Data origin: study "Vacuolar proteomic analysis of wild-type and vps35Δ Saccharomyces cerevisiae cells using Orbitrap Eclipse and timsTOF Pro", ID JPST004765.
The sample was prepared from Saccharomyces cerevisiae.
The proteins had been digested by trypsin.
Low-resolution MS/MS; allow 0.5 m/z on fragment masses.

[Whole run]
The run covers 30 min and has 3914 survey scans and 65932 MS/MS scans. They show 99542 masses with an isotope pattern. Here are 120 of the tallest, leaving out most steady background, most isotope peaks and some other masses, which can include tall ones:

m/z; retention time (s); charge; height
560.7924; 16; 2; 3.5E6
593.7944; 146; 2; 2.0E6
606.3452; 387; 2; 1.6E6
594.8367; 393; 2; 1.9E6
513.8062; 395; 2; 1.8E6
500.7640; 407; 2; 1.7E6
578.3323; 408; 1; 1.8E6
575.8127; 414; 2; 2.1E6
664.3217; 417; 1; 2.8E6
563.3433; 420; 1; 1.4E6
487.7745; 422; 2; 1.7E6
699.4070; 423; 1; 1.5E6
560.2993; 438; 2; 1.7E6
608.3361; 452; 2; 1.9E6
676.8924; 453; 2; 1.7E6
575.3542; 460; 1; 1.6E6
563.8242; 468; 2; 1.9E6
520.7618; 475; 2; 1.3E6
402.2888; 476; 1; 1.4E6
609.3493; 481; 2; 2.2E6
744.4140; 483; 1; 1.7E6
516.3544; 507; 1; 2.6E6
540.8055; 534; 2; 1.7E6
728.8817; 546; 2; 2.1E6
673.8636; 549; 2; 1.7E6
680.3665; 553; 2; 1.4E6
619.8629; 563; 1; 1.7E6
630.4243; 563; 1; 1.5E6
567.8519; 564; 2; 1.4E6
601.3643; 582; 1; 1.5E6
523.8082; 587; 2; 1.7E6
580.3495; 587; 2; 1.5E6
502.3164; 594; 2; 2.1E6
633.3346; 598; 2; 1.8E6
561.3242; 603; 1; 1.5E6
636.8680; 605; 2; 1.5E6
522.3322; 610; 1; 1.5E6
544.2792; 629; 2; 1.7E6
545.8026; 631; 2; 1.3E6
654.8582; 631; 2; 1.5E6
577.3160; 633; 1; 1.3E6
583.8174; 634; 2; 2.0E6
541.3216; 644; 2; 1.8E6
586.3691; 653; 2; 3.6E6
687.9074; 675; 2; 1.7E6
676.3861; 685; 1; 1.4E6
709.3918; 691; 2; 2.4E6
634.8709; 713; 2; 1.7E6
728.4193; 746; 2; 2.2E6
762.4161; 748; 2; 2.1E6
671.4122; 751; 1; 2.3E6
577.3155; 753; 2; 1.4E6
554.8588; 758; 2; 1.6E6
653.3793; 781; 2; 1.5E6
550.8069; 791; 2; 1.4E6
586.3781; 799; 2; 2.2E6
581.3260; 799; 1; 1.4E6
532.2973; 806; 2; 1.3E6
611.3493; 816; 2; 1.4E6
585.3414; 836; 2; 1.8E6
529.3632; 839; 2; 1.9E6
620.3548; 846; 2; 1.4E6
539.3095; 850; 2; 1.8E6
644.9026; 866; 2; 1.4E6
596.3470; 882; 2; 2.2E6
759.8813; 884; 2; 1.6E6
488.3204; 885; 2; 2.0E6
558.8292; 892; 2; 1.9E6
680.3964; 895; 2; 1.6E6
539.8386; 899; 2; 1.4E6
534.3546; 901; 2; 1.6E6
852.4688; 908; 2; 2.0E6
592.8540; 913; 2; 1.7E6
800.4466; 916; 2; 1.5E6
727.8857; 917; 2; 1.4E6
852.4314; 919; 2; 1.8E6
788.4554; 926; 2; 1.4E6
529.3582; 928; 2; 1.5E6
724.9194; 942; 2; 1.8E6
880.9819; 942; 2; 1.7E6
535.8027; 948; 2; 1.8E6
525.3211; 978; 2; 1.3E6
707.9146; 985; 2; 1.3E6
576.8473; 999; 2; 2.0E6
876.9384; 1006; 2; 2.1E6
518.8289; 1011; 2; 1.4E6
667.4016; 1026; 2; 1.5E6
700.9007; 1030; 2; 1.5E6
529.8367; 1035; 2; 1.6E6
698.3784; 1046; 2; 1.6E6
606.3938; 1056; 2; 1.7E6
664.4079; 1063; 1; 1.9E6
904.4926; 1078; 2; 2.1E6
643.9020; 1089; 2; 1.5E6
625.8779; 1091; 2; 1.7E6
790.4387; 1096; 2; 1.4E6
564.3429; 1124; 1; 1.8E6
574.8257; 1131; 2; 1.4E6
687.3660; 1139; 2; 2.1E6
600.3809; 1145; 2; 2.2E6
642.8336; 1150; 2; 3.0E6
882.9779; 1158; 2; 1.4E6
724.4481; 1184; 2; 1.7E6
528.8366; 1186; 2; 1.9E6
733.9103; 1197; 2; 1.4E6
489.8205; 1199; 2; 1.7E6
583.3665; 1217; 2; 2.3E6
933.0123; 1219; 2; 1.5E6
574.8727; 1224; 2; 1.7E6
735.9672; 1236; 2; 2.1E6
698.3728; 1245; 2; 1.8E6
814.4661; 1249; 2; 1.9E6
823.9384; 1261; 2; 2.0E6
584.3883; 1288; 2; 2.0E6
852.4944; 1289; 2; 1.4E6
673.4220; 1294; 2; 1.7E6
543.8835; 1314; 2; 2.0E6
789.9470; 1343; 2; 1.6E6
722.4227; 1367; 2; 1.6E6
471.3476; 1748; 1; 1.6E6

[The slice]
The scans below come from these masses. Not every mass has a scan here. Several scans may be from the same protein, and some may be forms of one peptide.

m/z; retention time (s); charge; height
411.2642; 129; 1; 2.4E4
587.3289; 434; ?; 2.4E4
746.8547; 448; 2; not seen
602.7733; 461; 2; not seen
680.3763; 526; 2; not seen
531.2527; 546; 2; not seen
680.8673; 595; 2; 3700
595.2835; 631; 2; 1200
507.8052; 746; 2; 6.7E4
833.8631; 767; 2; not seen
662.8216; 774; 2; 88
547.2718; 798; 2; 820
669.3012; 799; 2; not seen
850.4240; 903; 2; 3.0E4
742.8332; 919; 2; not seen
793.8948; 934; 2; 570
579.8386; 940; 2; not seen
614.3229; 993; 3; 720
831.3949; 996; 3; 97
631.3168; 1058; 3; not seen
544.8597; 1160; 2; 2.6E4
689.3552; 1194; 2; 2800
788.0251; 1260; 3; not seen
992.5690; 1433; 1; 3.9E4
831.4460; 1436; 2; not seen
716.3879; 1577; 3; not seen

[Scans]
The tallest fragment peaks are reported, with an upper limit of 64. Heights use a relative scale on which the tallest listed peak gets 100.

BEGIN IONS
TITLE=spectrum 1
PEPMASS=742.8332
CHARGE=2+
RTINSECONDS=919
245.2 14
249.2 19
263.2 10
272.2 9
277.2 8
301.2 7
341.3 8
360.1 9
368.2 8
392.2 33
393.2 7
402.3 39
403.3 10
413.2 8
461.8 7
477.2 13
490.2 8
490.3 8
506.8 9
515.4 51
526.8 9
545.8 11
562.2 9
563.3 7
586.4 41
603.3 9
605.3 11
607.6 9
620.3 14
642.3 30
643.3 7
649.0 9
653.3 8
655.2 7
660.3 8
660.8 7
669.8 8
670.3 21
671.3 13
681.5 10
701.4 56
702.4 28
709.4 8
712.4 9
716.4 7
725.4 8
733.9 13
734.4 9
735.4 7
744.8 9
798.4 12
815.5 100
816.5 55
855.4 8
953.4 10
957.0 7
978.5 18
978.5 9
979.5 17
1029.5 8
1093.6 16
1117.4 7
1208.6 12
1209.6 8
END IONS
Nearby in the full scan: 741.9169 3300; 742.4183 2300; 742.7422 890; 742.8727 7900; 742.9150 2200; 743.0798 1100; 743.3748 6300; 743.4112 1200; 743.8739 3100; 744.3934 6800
Call: FEDDYNDAINIR
Confidence in the match: almost certain
Alternatives: none close
Source protein: Ypt/Rab-type GTPase YPT7 (YPT7, P32939)
Ions assigned: 249.2 (a2) | 277.2 (b2) | 392.2 (b3) | 393.2 (b3 13C) | 402.3 (y3) | 403.3 (y3 13C) | 515.4 (y4) | 586.4 (y5) | 642.3 (a5) | 653.3 (b5-NH3) | 670.3 (b5) | 701.4 (y6) | 702.4 (y6 13C) | 733.9 (p-H2O^2+) | 798.4 (y7-NH3) | 815.5 (y7) | 816.5 (y7 13C) | 953.4 (b8-NH3) | 978.5 (y8) | 1093.6 (y9) | 1208.6 (y10) | 1209.6 (y10 13C)

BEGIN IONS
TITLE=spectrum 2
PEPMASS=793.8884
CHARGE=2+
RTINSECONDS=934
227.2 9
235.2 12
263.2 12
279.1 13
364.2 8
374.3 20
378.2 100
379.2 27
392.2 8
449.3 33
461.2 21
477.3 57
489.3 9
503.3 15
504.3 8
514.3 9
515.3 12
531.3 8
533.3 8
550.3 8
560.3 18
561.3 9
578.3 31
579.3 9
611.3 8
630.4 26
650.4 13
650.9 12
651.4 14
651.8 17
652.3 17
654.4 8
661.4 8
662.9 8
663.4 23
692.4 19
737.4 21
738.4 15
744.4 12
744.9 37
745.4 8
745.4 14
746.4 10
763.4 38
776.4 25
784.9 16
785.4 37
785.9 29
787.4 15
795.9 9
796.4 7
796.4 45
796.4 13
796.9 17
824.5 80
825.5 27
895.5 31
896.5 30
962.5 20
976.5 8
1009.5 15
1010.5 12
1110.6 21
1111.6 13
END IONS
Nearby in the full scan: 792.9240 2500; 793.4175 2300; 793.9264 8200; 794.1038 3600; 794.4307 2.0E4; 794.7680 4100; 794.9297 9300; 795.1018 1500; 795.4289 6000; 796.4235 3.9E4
Call: VYDVTNASSFENIK
Confidence in the match: almost certain
Alternatives: none close
Source protein: Ypt/Rab-type GTPase YPT7 (YPT7, P32939)
Ions assigned: 235.2 (a2) | 263.2 (b2) | 374.3 (y3) | 378.2 (b3) | 379.2 (b3 13C) | 449.3 (a4) | 477.3 (b4) | 503.3 (y4) | 550.3 (a5) | 560.3 (b5-H2O) | 561.3 (b5-H2O 13C) | 578.3 (b5) | 579.3 (b5 13C) | 650.4 (y5) | 662.9 (y12^2+) | 692.4 (b6) | 737.4 (y6) | 744.4 (y13^2+) | 745.4 (b7-H2O) | 763.4 (b7) | 784.9 (p-H2O^2+) | 824.5 (y7) | 825.5 (y7 13C) | 895.5 (y8) | 1009.5 (y9) | 1010.5 (y9 13C) | 1110.6 (y10) | 1111.6 (y10 13C)

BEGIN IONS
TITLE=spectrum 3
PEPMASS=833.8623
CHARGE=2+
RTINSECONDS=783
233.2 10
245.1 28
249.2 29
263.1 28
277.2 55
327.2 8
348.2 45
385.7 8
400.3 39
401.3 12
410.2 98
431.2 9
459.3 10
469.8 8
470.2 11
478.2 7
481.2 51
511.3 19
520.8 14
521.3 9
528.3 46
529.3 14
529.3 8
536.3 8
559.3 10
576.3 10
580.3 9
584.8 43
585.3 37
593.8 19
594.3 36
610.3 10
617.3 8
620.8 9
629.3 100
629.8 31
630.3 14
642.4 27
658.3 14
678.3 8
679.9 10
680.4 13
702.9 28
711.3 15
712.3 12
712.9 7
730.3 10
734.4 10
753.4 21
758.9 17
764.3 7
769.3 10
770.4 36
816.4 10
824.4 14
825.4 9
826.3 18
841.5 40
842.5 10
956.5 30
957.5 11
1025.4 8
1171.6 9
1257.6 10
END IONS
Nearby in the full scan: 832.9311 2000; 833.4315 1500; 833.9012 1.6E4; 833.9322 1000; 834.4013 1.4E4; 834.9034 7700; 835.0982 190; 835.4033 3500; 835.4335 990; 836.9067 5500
Call: SALQQNQADTEAFED
Confidence in the match: almost certain
Alternatives: none close
Source protein: Ypt/Rab-type GTPase YPT7 (YPT7, P32939)
Ions assigned: 245.1 (y2-H2O) | 263.1 (y2) | 400.3 (b4) | 401.3 (b4 13C) | 410.2 (y3) | 481.2 (y4) | 511.3 (b5-NH3) | 528.3 (b5) | 529.3 (b5 13C) | 610.3 (y5) | 642.4 (b6) | 711.3 (y6) | 753.4 (b7-NH3) | 770.4 (b7) | 824.4 (b8-NH3) | 826.3 (y7) | 841.5 (b8) | 842.5 (b8 13C) | 956.5 (b9) | 957.5 (b9 13C) | 1025.4 (y9) | 1257.6 (b12)

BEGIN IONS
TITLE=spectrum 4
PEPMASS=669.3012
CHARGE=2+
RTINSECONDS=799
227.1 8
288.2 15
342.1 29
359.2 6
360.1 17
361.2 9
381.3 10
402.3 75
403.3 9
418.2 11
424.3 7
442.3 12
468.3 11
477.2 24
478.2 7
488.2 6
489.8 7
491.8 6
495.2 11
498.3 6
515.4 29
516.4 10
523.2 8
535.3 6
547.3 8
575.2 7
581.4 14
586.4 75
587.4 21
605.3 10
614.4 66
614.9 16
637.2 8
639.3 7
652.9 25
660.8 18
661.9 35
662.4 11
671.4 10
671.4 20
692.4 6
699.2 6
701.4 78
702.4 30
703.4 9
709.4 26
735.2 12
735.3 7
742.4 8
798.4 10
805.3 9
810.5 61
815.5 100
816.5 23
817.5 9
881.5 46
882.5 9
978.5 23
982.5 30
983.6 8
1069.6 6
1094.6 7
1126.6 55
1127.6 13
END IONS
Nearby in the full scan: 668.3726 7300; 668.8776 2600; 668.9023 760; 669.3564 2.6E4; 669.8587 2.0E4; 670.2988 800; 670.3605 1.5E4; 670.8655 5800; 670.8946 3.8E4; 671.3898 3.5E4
Compared with scan 1, the neutral mass is about 147.06 Da lighter. Shared peaks include scan 1's y3, y4, y5, y6, y7 and y8. Shifted by that mass: that scan's b5 to 523.2 (b4 here).
Call: EDDYNDAINIR
Confidence in the match: almost certain
Alternatives: none close
Source protein: Ypt/Rab-type GTPase YPT7 (YPT7, P32939)
Ions assigned: 227.1 (b2-H2O) | 288.2 (y2) | 342.1 (b3-H2O) | 360.1 (b3) | 402.3 (y3) | 403.3 (y3 13C) | 489.8 (y8^2+) | 495.2 (a4) | 498.3 (y4-NH3) | 515.4 (y4) | 516.4 (y4 13C) | 523.2 (b4) | 547.3 (y9^2+) | 586.4 (y5) | 587.4 (y5 13C) | 637.2 (b5) | 701.4 (y6) | 702.4 (y6 13C) | 735.2 (b6-NH3) | 798.4 (y7-NH3) | 805.3 (b7-H2O) | 815.5 (y7) | 816.5 (y7 13C) | 978.5 (y8)

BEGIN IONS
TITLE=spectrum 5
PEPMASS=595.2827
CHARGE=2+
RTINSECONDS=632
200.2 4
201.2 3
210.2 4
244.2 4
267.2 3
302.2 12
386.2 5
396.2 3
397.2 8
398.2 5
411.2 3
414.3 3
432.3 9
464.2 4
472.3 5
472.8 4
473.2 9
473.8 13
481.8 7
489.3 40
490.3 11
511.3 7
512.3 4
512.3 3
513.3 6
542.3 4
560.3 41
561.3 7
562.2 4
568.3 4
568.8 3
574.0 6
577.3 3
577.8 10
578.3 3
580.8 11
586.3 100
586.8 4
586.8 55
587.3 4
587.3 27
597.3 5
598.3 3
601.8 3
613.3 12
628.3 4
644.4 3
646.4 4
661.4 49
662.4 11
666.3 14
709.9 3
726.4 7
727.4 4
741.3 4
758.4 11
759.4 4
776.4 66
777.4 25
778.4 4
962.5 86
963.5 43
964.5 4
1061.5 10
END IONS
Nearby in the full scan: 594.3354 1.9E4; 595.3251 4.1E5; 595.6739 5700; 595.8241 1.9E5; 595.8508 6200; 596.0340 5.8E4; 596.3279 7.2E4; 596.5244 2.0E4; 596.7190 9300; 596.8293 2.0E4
Call: QVWDTAGQER
Confidence in the match: almost certain
Alternatives: none close
Source protein: Ypt/Rab-type GTPase YPT7 (YPT7, P32939)
Ions assigned: 200.2 (a2) | 210.2 (b2-H2O) | 386.2 (a3) | 396.2 (b3-H2O) | 397.2 (b3-NH3) | 432.3 (y3) | 472.3 (y4-NH3) | 481.8 (y8^2+) | 489.3 (y4) | 490.3 (y4 13C) | 511.3 (b4-H2O) | 542.3 (y5-H2O) | 560.3 (y5) | 561.3 (y5 13C) | 586.3 (p-H2O^2+) | 613.3 (b5-NH3) | 644.4 (y6-NH3) | 661.4 (y6) | 662.4 (y6 13C) | 741.3 (b7-NH3) | 758.4 (b7) | 776.4 (y7) | 777.4 (y7 13C) | 962.5 (y8) | 963.5 (y8 13C) | 1061.5 (y9)

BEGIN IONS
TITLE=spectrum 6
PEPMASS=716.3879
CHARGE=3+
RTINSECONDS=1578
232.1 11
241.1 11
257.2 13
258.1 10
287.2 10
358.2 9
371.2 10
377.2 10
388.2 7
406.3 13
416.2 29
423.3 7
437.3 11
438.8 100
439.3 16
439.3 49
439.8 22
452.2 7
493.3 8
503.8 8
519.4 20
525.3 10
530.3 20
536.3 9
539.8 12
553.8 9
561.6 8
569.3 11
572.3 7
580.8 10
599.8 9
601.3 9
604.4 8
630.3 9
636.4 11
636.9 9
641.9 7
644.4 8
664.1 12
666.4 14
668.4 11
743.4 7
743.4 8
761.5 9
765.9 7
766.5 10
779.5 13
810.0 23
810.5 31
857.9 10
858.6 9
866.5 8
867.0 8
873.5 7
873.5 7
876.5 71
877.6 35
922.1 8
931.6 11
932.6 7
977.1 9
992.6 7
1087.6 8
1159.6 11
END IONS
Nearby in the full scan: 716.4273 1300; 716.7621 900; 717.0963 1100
Call: SAQELAK[Carboxymethyl]SLGDIPLFLTSAK
Confidence in the match: more likely than not
Alternatives: none close
Source protein: Ypt/Rab-type GTPase YPT7 (YPT7, P32939), if the peptide is right
Ions assigned: 287.2 (b3) | 406.3 (y4) | 416.2 (b4) | 437.3 (b8^2+) | 438.8 (y8^2+) | 519.4 (y5) | 636.4 (b12^2+) | 664.1 (y18^3+) | 666.4 (y6) | 761.5 (y7-H2O) | 779.5 (y7) | 810.0 (y15^2+) | 858.6 (y8-H2O) | 866.5 (y16^2+) | 873.5 (b8) | 876.5 (y8) | 877.6 (y8 13C) | 922.1 (b17^2+ or y17-H2O^2+) | 1087.6 (y10-NH3)

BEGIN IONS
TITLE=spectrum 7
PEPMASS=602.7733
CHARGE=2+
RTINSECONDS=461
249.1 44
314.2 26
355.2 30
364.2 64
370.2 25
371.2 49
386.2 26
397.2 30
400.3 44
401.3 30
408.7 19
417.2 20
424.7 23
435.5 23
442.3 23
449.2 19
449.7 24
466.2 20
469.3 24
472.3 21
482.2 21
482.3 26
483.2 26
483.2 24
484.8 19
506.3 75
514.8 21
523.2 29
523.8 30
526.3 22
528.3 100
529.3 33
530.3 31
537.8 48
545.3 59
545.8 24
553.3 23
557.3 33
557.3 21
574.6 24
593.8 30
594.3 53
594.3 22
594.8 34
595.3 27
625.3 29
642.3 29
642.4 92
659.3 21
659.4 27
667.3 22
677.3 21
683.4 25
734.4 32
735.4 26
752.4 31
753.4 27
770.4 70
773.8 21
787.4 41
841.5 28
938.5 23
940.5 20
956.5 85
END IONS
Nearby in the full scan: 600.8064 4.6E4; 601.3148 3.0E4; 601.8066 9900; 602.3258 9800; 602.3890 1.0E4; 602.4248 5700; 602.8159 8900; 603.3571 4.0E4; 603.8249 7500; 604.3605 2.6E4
Relative to scan 3, the neutral mass is about 462.18 Da lighter. The peaks in common include that scan's b4, b5, b6, b7, b8 and b9. Shifted by that mass: scan 3's y6 to 249.1 (y2 here), y7 to 364.2 (y3 here).
Call: SALQQNQADTE
Confidence in the match: almost certain
Alternatives: none close
Source protein: Ypt/Rab-type GTPase YPT7 (YPT7, P32939)
Ions assigned: 249.1 (y2) | 364.2 (y3) | 400.3 (b4) | 417.2 (y4-H2O) | 528.3 (b5) | 529.3 (b5 13C) | 593.8 (p-H2O^2+) | 625.3 (b6-NH3) | 642.4 (b6) | 659.3 (y6-H2O) | 677.3 (y6) | 752.4 (b7-H2O) | 770.4 (b7) | 841.5 (b8) | 938.5 (b9-H2O) | 956.5 (b9)

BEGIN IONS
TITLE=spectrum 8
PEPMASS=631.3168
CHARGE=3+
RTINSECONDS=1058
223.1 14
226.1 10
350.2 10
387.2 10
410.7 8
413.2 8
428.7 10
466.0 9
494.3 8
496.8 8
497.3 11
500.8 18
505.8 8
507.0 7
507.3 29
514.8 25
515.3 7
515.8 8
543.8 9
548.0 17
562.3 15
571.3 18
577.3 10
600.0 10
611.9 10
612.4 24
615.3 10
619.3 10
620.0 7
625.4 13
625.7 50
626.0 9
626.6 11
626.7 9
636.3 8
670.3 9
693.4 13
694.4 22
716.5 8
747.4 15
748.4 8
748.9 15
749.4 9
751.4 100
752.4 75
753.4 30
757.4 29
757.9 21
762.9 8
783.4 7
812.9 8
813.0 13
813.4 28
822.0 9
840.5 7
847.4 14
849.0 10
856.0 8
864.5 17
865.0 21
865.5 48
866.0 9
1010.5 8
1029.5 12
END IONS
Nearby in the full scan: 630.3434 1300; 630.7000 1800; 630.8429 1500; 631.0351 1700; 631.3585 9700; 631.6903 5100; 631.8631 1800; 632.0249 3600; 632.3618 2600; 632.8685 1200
Call: YSQQYK[Carboxymethyl]ATIGADFLTK
Confidence in the match: more likely than not
Alternatives: none close
Source protein: Ypt/Rab-type GTPase YPT7 (YPT7, P32939), if the peptide is right
Ions assigned: 223.1 (a2) | 428.7 (b6^2+) | 507.3 (b4) | 514.8 (b8^2+) | 600.0 (b10^2+) | 611.9 (y11^2+) | 625.7 (p-H2O^3+) | 670.3 (b5) | 694.4 (y6) | 751.4 (y7) | 757.4 (y13^2+ or b13-H2O^2+) | 856.0 (y15-H2O^2+) | 864.5 (y8)

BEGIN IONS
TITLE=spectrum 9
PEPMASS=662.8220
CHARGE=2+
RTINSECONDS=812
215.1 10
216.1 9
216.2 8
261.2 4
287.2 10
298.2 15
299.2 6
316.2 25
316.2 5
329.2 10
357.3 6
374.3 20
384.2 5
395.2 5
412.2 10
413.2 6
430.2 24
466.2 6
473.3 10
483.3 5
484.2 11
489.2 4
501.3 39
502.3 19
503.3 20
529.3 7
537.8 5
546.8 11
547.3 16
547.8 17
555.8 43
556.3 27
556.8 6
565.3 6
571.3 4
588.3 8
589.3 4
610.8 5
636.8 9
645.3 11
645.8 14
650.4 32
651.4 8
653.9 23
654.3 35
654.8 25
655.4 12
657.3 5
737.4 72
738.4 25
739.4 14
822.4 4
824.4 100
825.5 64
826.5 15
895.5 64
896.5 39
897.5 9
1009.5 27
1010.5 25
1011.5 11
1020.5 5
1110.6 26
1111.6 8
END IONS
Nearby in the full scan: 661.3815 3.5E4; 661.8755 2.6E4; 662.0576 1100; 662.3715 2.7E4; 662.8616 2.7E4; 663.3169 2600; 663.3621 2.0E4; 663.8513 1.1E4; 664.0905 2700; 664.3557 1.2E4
Compared with scan 2, this peptide measures about 262.13 Da lighter. The peaks in common include that scan's y3, y4, y5, y6, y7, y8, y9 and y10. Moved by the same mass: scan 2's b4 to 215.1 (b2 here), b5 to 316.2 (b3 here), b6 to 430.2 (b4 here), b7 to 501.3 (b5 here).
Call: DVTNASSFENIK
Confidence in the match: almost certain
Alternatives: none close
Source protein: Ypt/Rab-type GTPase YPT7 (YPT7, P32939)
Ions assigned: 215.1 (b2) | 298.2 (b3-H2O) | 316.2 (b3) | 357.3 (y3-NH3) | 374.3 (y3) | 412.2 (b4-H2O) | 430.2 (b4) | 473.3 (a5) | 483.3 (b5-H2O) | 484.2 (b5-NH3) | 501.3 (b5) | 503.3 (y4) | 555.8 (y10^2+) | 571.3 (b6-NH3) | 588.3 (b6) | 650.4 (y5) | 651.4 (y5 13C) | 653.9 (p-H2O^2+) | 657.3 (b7-H2O) | 737.4 (y6) | 738.4 (y6 13C) | 822.4 (b8) | 824.4 (y7) | 825.5 (y7 13C) | 895.5 (y8) | 896.5 (y8 13C) | 1009.5 (y9) | 1110.6 (y10) | 1111.6 (y10 13C)

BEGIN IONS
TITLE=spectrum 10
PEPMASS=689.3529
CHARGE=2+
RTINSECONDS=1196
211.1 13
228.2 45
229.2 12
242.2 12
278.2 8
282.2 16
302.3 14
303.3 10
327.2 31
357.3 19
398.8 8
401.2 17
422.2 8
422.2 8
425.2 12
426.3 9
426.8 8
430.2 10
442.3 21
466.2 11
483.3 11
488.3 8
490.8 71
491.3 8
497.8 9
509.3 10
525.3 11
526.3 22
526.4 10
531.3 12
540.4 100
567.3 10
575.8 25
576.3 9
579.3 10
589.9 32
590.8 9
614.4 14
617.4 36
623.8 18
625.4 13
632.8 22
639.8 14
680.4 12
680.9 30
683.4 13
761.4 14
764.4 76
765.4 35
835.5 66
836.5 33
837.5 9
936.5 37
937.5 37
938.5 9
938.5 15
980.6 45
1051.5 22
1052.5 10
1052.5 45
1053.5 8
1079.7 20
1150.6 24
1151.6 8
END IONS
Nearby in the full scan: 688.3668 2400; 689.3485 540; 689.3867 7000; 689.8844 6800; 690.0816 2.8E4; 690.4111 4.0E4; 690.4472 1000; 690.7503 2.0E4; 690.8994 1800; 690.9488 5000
Call: INVDTAFEEIAR
Confidence in the match: almost certain
Alternatives: none close
Source protein: Ypt/Rab-type GTPase YPT7 (YPT7, P32939)
Ions assigned: 211.1 (b2-NH3) | 228.2 (b2) | 327.2 (b3) | 425.2 (b4-NH3) | 442.3 (b4) | 488.3 (y4) | 525.3 (b5-H2O) | 526.3 (b5-NH3) | 575.8 (y10^2+) | 614.4 (b6) | 617.4 (y5) | 632.8 (y11^2+) | 680.4 (p-H2O^2+) | 761.4 (b7) | 764.4 (y6) | 765.4 (y6 13C) | 835.5 (y7) | 836.5 (y7 13C) | 936.5 (y8) | 1051.5 (y9) | 1052.5 (y9 13C) | 1150.6 (y10) | 1151.6 (y10 13C)

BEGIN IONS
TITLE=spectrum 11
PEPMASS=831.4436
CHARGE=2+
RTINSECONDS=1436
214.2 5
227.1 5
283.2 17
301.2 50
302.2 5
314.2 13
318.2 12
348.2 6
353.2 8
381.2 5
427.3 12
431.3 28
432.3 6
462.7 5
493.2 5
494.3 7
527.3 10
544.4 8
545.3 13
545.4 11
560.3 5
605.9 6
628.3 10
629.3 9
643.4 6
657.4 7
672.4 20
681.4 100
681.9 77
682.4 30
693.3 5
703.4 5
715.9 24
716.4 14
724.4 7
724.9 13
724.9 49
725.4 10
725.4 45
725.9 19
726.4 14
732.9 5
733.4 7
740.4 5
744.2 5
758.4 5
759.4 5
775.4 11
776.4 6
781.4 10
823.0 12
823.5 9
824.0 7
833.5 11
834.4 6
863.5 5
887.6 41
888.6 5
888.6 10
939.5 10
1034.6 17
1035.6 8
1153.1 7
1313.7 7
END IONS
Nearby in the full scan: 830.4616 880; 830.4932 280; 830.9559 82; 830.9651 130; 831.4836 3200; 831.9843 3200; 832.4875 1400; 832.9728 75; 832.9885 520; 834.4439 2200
Call: VNSPETFPFVILGNK
Confidence in the match: almost certain
Alternatives: none close
Source protein: Ypt/Rab-type GTPase YPT7 (YPT7, P32939)
Ions assigned: 214.2 (b2) | 283.2 (b3-H2O) | 301.2 (b3) | 318.2 (y3) | 381.2 (b4-NH3) | 431.3 (y4) | 432.3 (y4 13C) | 527.3 (b5) | 544.4 (y5) | 628.3 (b6) | 643.4 (y6) | 672.4 (y12-H2O^2+) | 681.4 (y12^2+) | 715.9 (y13-H2O^2+) | 724.9 (y13^2+) | 758.4 (b7-NH3) | 775.4 (b7) | 776.4 (b7 13C) | 887.6 (y8) | 888.6 (y8 13C) | 1034.6 (y9) | 1035.6 (y9 13C)

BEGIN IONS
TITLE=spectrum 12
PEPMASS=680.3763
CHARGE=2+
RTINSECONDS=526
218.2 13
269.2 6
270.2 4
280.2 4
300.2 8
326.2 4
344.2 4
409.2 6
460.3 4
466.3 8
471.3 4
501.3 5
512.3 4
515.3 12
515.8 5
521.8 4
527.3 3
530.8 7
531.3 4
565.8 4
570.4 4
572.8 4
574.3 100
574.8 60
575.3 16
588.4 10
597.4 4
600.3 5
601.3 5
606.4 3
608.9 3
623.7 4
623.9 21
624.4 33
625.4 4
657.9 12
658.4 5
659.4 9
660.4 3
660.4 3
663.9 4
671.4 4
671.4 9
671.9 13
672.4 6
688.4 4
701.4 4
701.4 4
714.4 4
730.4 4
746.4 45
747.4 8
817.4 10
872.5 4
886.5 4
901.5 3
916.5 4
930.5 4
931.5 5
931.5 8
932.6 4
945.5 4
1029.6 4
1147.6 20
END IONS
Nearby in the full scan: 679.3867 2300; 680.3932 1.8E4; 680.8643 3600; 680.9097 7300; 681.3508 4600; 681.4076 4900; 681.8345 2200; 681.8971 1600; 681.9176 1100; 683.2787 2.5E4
Call: IVSEK[Carbamidomethyl]SAQELAK
Confidence in the match: more likely than not
Alternatives: none close
Source protein: Ypt/Rab-type GTPase YPT7 (YPT7, P32939), if the peptide is right
Ions assigned: 218.2 (y2) | 300.2 (b3) | 460.3 (y4) | 466.3 (y8^2+) | 515.3 (b9^2+) | 530.8 (y9^2+) | 570.4 (y5-H2O) | 574.3 (y10^2+) | 588.4 (y5) | 597.4 (b5-NH3) | 623.9 (y11^2+) | 659.4 (y6) | 660.4 (y6 13C) | 671.4 (p-H2O^2+) | 701.4 (b6) | 746.4 (y7) | 747.4 (y7 13C) | 872.5 (a8) | 931.5 (y8) | 932.6 (y8 13C) | 1029.6 (b9) | 1147.6 (y10)

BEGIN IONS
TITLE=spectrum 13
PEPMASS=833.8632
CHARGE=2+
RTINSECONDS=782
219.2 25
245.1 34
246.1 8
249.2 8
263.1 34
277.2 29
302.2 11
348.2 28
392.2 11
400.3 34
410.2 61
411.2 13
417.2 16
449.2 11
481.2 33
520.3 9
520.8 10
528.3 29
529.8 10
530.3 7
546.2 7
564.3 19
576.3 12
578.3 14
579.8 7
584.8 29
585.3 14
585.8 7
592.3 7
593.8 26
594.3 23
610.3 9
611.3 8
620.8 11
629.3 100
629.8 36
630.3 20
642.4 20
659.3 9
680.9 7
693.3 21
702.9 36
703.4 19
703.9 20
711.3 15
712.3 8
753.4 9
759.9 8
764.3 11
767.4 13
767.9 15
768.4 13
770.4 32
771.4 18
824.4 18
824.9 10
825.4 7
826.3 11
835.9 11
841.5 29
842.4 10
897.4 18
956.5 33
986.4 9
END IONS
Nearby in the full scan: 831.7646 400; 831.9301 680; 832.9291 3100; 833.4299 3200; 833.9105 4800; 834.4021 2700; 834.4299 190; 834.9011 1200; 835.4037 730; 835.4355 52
Same precursor as scan 3 and at about the same time. The peaks in common include scan 3's b8, b9, y2, y3, y4, y5, y6 and y7.
Call: SALQQNQADTEAFED
Confidence in the match: almost certain
Alternatives: none close
Source protein: Ypt/Rab-type GTPase YPT7 (YPT7, P32939)
Ions assigned: 245.1 (y2-H2O) | 263.1 (y2) | 392.2 (y3-H2O) | 400.3 (b4) | 410.2 (y3) | 411.2 (y3 13C) | 481.2 (y4) | 528.3 (b5) | 592.3 (y5-H2O) | 610.3 (y5) | 642.4 (b6) | 693.3 (y6-H2O) | 711.3 (y6) | 712.3 (y6 13C) | 753.4 (b7-NH3) | 770.4 (b7) | 771.4 (b7 13C) | 824.4 (b8-NH3) | 824.9 (p-H2O^2+) | 826.3 (y7) | 841.5 (b8) | 842.4 (b8 13C) | 897.4 (y8) | 956.5 (b9)

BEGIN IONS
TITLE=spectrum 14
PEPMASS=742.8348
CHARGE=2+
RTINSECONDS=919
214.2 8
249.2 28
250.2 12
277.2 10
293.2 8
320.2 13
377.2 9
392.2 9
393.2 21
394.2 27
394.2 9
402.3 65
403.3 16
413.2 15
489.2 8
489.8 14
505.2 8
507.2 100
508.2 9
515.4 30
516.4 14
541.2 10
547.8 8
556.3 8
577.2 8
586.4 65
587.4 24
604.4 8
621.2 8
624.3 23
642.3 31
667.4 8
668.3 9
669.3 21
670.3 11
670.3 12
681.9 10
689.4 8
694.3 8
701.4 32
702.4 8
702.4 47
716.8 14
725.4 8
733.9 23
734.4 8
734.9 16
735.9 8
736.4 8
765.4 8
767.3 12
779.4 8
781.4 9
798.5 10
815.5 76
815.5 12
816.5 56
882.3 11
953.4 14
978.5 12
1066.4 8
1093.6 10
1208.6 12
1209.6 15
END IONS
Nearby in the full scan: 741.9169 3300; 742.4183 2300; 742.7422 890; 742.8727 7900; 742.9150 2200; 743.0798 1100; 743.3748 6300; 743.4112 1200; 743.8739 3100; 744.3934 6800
Same precursor as scan 1 and at about the same time. The peaks in common include scan 1's y3, y4, y5, y6, y7, y8, y9 and y10.
Call: FEDDYNDAINIR
Confidence in the match: almost certain
Alternatives: none close
Source protein: Ypt/Rab-type GTPase YPT7 (YPT7, P32939)
Ions assigned: 249.2 (a2) | 277.2 (b2) | 392.2 (b3) | 402.3 (y3) | 403.3 (y3 13C) | 489.2 (b4-H2O) | 489.8 (y8^2+) | 507.2 (b4) | 508.2 (b4 13C) | 515.4 (y4) | 586.4 (y5) | 587.4 (y5 13C) | 642.3 (a5) | 669.3 (y11^2+) | 670.3 (b5) | 701.4 (y6) | 702.4 (y6 13C) | 733.9 (p-H2O^2+) | 767.3 (b6-NH3) | 798.5 (y7-NH3) | 815.5 (y7) | 882.3 (b7-NH3) | 953.4 (b8-NH3) | 978.5 (y8) | 1066.4 (b9-NH3) | 1093.6 (y9) | 1208.6 (y10)

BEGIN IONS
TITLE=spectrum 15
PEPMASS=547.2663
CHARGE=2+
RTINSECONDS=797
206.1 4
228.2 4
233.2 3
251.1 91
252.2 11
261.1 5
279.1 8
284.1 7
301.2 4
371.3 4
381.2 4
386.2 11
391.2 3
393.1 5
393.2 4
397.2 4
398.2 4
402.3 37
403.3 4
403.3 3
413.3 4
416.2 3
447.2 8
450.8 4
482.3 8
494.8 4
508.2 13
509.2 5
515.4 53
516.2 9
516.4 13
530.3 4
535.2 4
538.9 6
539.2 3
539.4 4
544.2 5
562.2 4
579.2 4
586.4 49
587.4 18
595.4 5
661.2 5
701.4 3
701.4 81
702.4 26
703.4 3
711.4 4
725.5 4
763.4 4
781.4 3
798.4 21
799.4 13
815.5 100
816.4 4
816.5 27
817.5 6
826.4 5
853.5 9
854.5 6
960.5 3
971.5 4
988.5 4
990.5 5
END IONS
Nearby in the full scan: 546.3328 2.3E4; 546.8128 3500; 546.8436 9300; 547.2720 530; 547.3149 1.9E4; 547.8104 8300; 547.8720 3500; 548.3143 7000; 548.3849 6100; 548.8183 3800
Compared with scan 4, the neutral mass is about 244.07 Da lighter. Shared peaks include that scan's y3, y4, y5, y6 and y7. Moved by the same mass: scan 4's b4 to 279.1 (b2 here), b5 to 393.1 (b3 here).
Call: DYNDAINIR
Confidence in the match: almost certain
Alternatives: none close
Source protein: Ypt/Rab-type GTPase YPT7 (YPT7, P32939)
Ions assigned: 251.1 (a2) | 261.1 (b2-H2O) | 279.1 (b2) | 393.1 (b3) | 402.3 (y3) | 403.3 (y3 13C) | 508.2 (b4) | 509.2 (b4 13C) | 515.4 (y4) | 516.2 (y4 13C) | 562.2 (b5-NH3) | 579.2 (b5) | 586.4 (y5) | 587.4 (y5 13C) | 701.4 (y6) | 702.4 (y6 13C) | 798.4 (y7-NH3) | 799.4 (y7-NH3 13C) | 815.5 (y7) | 816.4 (y7 13C) | 960.5 (y8-H2O)

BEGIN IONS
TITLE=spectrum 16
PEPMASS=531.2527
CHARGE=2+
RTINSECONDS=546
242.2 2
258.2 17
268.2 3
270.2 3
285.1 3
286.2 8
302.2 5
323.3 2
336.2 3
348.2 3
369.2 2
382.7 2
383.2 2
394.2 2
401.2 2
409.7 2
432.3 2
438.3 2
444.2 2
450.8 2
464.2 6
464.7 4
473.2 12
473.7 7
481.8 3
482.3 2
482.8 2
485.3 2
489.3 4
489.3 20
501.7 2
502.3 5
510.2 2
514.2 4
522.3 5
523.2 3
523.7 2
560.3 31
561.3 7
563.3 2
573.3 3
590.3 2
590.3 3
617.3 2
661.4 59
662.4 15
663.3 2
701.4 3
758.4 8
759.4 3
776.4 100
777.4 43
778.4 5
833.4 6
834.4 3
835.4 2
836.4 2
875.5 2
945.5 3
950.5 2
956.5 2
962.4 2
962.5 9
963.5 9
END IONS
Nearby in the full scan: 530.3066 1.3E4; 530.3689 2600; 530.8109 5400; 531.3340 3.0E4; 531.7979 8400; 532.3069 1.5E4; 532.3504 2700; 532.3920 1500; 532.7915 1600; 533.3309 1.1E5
Relative to scan 5, this peptide measures about 128.06 Da lighter. The peaks in common include scan 5's y3, y4, y5, y6, y7 and y8.
Call: VWDTAGQER
Confidence in the match: almost certain
Alternatives: none close
Source protein: Ypt/Rab-type GTPase YPT7 (YPT7, P32939)
Ions assigned: 258.2 (a2) | 268.2 (b2-H2O) | 286.2 (b2) | 383.2 (b3-H2O) | 401.2 (b3) | 432.3 (y3) | 489.3 (y4) | 502.3 (b4) | 560.3 (y5) | 561.3 (y5 13C) | 573.3 (b5) | 661.4 (y6) | 662.4 (y6 13C) | 776.4 (y7) | 777.4 (y7 13C) | 945.5 (y8-NH3) | 962.5 (y8)

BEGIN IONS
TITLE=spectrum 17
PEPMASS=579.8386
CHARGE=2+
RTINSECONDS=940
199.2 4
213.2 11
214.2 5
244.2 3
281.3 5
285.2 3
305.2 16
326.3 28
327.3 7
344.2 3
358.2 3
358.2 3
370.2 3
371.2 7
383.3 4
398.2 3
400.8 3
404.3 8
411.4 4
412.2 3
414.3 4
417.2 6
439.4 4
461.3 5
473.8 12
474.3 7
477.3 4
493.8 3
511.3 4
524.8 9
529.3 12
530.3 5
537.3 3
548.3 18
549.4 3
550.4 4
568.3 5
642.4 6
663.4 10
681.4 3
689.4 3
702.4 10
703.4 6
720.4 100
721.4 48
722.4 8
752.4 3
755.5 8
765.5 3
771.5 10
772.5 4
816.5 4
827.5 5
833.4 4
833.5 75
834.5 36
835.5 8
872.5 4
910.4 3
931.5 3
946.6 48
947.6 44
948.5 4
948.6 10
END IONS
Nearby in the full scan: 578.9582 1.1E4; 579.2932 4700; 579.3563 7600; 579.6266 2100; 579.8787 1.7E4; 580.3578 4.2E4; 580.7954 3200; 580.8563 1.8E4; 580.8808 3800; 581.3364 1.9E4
Call: VIILGDSGVGKT
Confidence in the match: almost certain
Alternatives: none close
Source protein: Ypt/Rab-type GTPase YPT7 (YPT7, P32939)
Ions assigned: 213.2 (b2) | 305.2 (y3) | 326.3 (b3) | 404.3 (y4) | 411.4 (a4) | 417.2 (y9^2+) | 439.4 (b4) | 461.3 (y5) | 473.8 (y10^2+) | 548.3 (y6) | 549.4 (y6 13C) | 663.4 (y7) | 702.4 (y8-H2O) | 720.4 (y8) | 721.4 (y8 13C) | 755.5 (b8) | 816.5 (y9-NH3) | 833.5 (y9) | 834.5 (y9 13C) | 946.6 (y10)

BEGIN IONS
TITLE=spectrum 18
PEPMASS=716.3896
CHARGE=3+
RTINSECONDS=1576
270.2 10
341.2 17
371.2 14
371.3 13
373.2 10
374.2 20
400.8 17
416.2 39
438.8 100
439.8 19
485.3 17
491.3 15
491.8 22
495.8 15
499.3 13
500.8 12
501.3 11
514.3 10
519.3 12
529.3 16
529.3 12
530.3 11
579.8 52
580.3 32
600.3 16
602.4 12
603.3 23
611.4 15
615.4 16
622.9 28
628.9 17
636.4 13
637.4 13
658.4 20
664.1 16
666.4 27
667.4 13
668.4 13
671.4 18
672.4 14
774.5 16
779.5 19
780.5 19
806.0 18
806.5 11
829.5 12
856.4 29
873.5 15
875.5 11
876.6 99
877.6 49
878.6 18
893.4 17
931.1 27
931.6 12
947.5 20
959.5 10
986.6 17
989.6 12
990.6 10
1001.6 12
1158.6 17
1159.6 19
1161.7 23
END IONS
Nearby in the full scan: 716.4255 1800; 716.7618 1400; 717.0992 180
Call: SAQELAK[Carboxymethyl]SLGDIPLFLTSAK
Confidence in the match: more likely than not
Alternatives: none close
Source protein: Ypt/Rab-type GTPase YPT7 (YPT7, P32939), if the peptide is right
Ions assigned: 270.2 (b3-NH3) | 416.2 (b4) | 438.8 (y8^2+) | 501.3 (y5-H2O or a5) | 519.3 (y5) | 529.3 (b5) | 579.8 (b11^2+) | 600.3 (b6) | 636.4 (b12^2+) | 666.4 (y6) | 667.4 (y6 13C) | 774.5 (y14^2+) | 779.5 (y7) | 806.0 (b15-H2O^2+) | 856.4 (b8-NH3) | 873.5 (b8) | 876.6 (y8) | 877.6 (y8 13C) | 931.1 (y17^2+) | 986.6 (b9) | 989.6 (y9) | 1158.6 (b11) | 1161.7 (y11)

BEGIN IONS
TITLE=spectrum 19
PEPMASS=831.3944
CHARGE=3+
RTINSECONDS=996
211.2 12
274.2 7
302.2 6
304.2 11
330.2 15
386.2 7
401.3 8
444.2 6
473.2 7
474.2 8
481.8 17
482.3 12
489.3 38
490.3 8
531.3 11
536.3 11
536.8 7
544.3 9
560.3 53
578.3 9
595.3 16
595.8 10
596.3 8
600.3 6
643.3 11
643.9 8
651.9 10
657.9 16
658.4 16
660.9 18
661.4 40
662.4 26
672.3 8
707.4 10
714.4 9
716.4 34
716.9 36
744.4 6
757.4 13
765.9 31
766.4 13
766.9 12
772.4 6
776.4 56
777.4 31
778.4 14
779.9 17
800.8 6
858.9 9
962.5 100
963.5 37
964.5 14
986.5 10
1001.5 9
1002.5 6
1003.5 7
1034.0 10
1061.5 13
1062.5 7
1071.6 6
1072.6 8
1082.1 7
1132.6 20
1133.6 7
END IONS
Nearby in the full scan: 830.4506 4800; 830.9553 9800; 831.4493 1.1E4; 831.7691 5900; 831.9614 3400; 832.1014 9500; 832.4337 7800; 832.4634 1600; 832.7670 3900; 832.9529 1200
Relative to scan 5, this peptide measures about 1302.61 Da heavier. Recurring here: scan 5's y4, y5, y6, y7, y8, y8^2+ and y9.
Call: EVTVDGDK[Carbamidomethyl]VATMQVWDTAGQER
Confidence in the match: more likely than not
Alternatives: none close
Source protein: Ypt/Rab-type GTPase YPT7 (YPT7, P32939), if the peptide is right
Ions assigned: 211.2 (b2-H2O) | 302.2 (a3) | 304.2 (y2) | 330.2 (b3) | 401.3 (a4) | 481.8 (y8^2+) | 489.3 (y4) | 490.3 (y4 13C) | 531.3 (y9^2+) | 536.3 (b10^2+) | 544.3 (b5) | 560.3 (y5) | 595.3 (y10^2+) | 643.3 (y6-H2O or b12-H2O^2+) | 660.9 (y11^2+) | 661.4 (y6) | 707.4 (b13-H2O^2+) | 716.4 (b7 or b13^2+) | 765.9 (b14^2+) | 776.4 (y7) | 777.4 (y7 13C) | 858.9 (b15^2+) | 962.5 (y8) | 963.5 (y8 13C) | 1061.5 (y9) | 1062.5 (y9 13C) | 1071.6 (b10) | 1082.1 (y19^2+) | 1132.6 (y20^2+)

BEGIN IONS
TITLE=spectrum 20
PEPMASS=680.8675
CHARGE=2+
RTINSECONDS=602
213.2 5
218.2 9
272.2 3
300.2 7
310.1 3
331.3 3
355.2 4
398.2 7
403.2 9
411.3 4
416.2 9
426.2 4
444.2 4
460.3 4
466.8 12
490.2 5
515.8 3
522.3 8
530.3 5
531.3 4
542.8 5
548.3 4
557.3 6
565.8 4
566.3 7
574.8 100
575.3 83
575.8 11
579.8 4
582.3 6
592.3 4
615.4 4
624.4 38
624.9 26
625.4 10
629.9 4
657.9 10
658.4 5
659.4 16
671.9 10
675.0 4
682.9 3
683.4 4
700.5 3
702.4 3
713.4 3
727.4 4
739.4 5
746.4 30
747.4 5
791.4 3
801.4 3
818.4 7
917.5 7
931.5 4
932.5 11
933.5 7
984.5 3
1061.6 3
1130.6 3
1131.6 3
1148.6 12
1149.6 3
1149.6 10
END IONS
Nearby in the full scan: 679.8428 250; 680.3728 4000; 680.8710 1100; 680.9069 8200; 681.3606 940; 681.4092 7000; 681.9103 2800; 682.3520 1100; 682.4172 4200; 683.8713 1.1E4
Call: IVSEK[Carboxymethyl]SAQELAK
Confidence in the match: more likely than not
Alternatives: none close
Source protein: Ypt/Rab-type GTPase YPT7 (YPT7, P32939), if the peptide is right
Ions assigned: 213.2 (b2) | 218.2 (y2) | 272.2 (a3) | 300.2 (b3) | 331.3 (y3) | 411.3 (b4-H2O) | 460.3 (y4) | 466.8 (y8^2+) | 522.3 (y9-H2O^2+) | 574.8 (y10^2+) | 615.4 (b5) | 624.4 (y11^2+) | 659.4 (y6) | 671.9 (p-H2O^2+) | 702.4 (b6) | 746.4 (y7) | 747.4 (y7 13C) | 932.5 (y8) | 933.5 (y8 13C) | 1061.6 (y9) | 1130.6 (y10-H2O) | 1148.6 (y10) | 1149.6 (y10 13C)

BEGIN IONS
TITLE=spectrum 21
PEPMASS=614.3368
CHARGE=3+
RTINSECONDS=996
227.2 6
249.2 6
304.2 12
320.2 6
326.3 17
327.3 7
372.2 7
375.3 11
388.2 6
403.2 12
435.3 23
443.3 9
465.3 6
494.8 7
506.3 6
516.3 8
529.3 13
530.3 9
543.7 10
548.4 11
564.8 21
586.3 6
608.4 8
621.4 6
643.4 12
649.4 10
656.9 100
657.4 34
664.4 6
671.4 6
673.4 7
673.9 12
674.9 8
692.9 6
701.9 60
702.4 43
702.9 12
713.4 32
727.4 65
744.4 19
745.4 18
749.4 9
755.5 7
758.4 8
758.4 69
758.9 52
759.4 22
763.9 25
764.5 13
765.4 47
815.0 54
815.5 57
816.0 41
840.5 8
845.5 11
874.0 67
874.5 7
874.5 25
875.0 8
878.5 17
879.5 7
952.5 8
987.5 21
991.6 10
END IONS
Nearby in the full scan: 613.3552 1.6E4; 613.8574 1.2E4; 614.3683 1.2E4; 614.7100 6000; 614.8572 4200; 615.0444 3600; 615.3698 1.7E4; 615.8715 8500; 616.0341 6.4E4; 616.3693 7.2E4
Compared with scan 17, this peptide measures about 682.33 Da heavier. Recurring here: scan 17's b3 and b8. Shifted by that mass, divided by the ion's charge: that scan's y3 to 987.5 (y8 here), y9^2+ to 758.4 (y14^2+ here), y10^2+ to 815.0 (y15^2+ here).
Call: VIILGDSGVGK[Carboxymethyl]TSLMHR
Confidence in the match: more likely than not
Alternatives: none close
Source protein: Ypt/Rab-type GTPase YPT7 (YPT7, P32939), if the peptide is right
Ions assigned: 326.3 (b3) | 443.3 (y3) | 543.7 (y9^2+ or y15^3+) | 643.4 (y5) | 664.4 (y12-H2O^2+) | 673.4 (y12^2+) | 692.9 (y13-H2O^2+) | 701.9 (y13^2+) | 744.4 (y6) | 749.4 (y14-H2O^2+) | 755.5 (b8) | 758.4 (y14^2+) | 765.4 (b15^2+) | 815.0 (y15^2+) | 987.5 (y8)

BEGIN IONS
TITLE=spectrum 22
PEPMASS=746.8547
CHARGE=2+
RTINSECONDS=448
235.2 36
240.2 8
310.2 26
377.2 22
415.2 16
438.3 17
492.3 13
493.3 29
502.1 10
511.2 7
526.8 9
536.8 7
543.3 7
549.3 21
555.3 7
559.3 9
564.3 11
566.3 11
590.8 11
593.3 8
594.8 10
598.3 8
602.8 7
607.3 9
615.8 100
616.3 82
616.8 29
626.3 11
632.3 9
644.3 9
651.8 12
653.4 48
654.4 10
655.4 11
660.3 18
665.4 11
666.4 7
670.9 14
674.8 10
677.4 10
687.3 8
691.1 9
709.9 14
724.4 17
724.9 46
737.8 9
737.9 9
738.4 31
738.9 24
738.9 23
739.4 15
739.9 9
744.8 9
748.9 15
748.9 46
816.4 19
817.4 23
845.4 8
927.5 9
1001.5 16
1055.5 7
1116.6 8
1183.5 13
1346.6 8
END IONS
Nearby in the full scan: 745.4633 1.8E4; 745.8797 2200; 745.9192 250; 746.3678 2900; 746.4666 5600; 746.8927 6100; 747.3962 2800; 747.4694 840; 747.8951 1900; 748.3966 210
Call: YVNDK[Carbamidomethyl]YSQQYK
Confidence in the match: more likely than not
Alternatives: none close
Source protein: Ypt/Rab-type GTPase YPT7 (YPT7, P32939), if the peptide is right
Ions assigned: 235.2 (a2) | 310.2 (y2) | 377.2 (b3) | 438.3 (y3) | 492.3 (b4) | 549.3 (y4-NH3) | 566.3 (y4) | 615.8 (y9^2+) | 653.4 (y5) | 654.4 (y5 13C) | 660.3 (b5-NH3) | 677.4 (b5) | 737.9 (p-H2O^2+) | 816.4 (y6) | 927.5 (b7) | 1001.5 (y7) | 1055.5 (b8) | 1116.6 (y8) | 1183.5 (b9) | 1346.6 (b10)

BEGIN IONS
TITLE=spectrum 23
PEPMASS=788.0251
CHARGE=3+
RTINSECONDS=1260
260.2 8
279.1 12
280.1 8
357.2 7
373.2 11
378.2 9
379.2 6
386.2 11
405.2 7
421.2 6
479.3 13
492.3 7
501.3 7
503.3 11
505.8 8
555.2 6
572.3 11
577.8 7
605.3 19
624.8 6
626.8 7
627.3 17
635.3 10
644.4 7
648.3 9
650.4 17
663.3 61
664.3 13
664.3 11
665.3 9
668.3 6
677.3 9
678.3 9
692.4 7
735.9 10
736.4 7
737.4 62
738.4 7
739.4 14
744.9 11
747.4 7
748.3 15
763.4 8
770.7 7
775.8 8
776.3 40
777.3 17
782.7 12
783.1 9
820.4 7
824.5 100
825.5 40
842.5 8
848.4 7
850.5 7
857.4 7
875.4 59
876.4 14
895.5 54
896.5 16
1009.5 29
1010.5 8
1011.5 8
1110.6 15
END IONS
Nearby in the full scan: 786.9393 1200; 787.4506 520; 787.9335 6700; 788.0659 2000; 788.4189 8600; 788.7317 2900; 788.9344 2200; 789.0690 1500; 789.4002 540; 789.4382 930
Compared with scan 2, this peptide measures about 775.29 Da heavier. Shared peaks include that scan's y4, y5, y6, y7, y8, y9 and y10.
Call: GADC[Carbamidomethyl]C[Carbamidomethyl]VLVYDVTNASSFENIK
Confidence in the match: almost certain
Alternatives: none close
Source protein: Ypt/Rab-type GTPase YPT7 (YPT7, P32939)
Ions assigned: 260.2 (y2) | 357.2 (y3-NH3) | 503.3 (y4) | 605.3 (y11^2+) | 626.8 (b11^2+) | 635.3 (a6) | 650.4 (y5) | 663.3 (b6) | 664.3 (b6 13C) | 668.3 (b12-H2O^2+) | 677.3 (b12^2+) | 737.4 (y6) | 738.4 (y6 13C) | 748.3 (a7) | 776.3 (b7) | 777.3 (b7 13C) | 824.5 (y7) | 825.5 (y7 13C) | 850.5 (y15^2+) | 875.4 (b8) | 876.4 (b8 13C) | 895.5 (y8) | 896.5 (y8 13C) | 1009.5 (y9) | 1010.5 (y9 13C) | 1110.6 (y10)

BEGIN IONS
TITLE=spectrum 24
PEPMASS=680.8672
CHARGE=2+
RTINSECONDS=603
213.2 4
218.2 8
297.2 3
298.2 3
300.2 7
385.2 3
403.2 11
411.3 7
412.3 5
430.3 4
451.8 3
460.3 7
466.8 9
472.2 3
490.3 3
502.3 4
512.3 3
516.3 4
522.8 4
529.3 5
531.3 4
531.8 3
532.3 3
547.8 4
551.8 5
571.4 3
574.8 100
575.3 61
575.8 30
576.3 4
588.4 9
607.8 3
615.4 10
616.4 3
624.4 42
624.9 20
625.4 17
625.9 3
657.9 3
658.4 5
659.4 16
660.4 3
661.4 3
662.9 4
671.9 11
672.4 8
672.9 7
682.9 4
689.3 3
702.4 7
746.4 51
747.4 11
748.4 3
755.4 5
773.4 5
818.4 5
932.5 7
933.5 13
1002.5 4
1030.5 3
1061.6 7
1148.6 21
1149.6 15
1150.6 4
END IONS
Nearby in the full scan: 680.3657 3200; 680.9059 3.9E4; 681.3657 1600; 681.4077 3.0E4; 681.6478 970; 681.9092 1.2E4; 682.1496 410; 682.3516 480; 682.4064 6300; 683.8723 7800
Call: IVSEK[Carboxymethyl]SAQELAK
Confidence in the match: more likely than not
Alternatives: none close
Source protein: Ypt/Rab-type GTPase YPT7 (YPT7, P32939), if the peptide is right
Ions assigned: 213.2 (b2) | 218.2 (y2) | 300.2 (b3) | 411.3 (b4-H2O) | 460.3 (y4) | 466.8 (y8^2+) | 531.3 (y9^2+) | 571.4 (y5-NH3) | 574.8 (y10^2+) | 588.4 (y5) | 615.4 (b5) | 616.4 (b5 13C) | 624.4 (y11^2+) | 659.4 (y6) | 660.4 (y6 13C) | 671.9 (p-H2O^2+) | 702.4 (b6) | 746.4 (y7) | 747.4 (y7 13C) | 755.4 (b7-H2O) | 773.4 (b7) | 932.5 (y8) | 1002.5 (a9) | 1030.5 (b9) | 1061.6 (y9) | 1148.6 (y10) | 1149.6 (y10 13C)

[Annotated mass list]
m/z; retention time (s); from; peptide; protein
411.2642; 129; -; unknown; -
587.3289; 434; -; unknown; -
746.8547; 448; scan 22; YVNDK[Carbamidomethyl]YSQQYK (uncertain); YPT7, if the peptide is right
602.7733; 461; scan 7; SALQQNQADTE; YPT7
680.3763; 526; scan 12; IVSEK[Carbamidomethyl]SAQELAK (uncertain); YPT7, if the peptide is right
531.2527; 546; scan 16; VWDTAGQER; YPT7
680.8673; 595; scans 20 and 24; IVSEK[Carboxymethyl]SAQELAK (uncertain); YPT7, if the peptide is right
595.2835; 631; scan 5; QVWDTAGQER; YPT7
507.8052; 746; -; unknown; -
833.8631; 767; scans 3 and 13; SALQQNQADTEAFED; YPT7
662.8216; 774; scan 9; DVTNASSFENIK; YPT7
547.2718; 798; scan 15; DYNDAINIR; YPT7
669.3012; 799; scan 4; EDDYNDAINIR; YPT7
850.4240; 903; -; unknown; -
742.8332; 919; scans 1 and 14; FEDDYNDAINIR; YPT7
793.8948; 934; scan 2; VYDVTNASSFENIK; YPT7
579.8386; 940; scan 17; VIILGDSGVGKT; YPT7
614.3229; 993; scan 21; VIILGDSGVGK[Carboxymethyl]TSLMHR (uncertain); YPT7, if the peptide is right
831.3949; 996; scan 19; EVTVDGDK[Carbamidomethyl]VATMQVWDTAGQER (uncertain); YPT7, if the peptide is right
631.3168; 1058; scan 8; YSQQYK[Carboxymethyl]ATIGADFLTK (uncertain); YPT7, if the peptide is right
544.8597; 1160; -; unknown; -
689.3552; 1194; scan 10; INVDTAFEEIAR; YPT7
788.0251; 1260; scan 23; GADC[Carbamidomethyl]C[Carbamidomethyl]VLVYDVTNASSFENIK; YPT7
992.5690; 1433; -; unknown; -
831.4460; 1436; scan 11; VNSPETFPFVILGNK; YPT7
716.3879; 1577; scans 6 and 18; SAQELAK[Carboxymethyl]SLGDIPLFLTSAK (uncertain); YPT7, if the peptide is right

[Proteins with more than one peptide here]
- Scans 1, 2, 3, 4, 5, 7, 9, 10, 11, 13, 14, 15, 16, 17 and 23: 13 peptides of Ypt/Rab-type GTPase YPT7 (YPT7, P32939). These scans cover residues 11-22, 61-70, 81-101, 113-127 and 163-198 of its 208 residues. Scans 6, 8, 12, 18, 19, 20, 21, 22 and 24 may belong here too.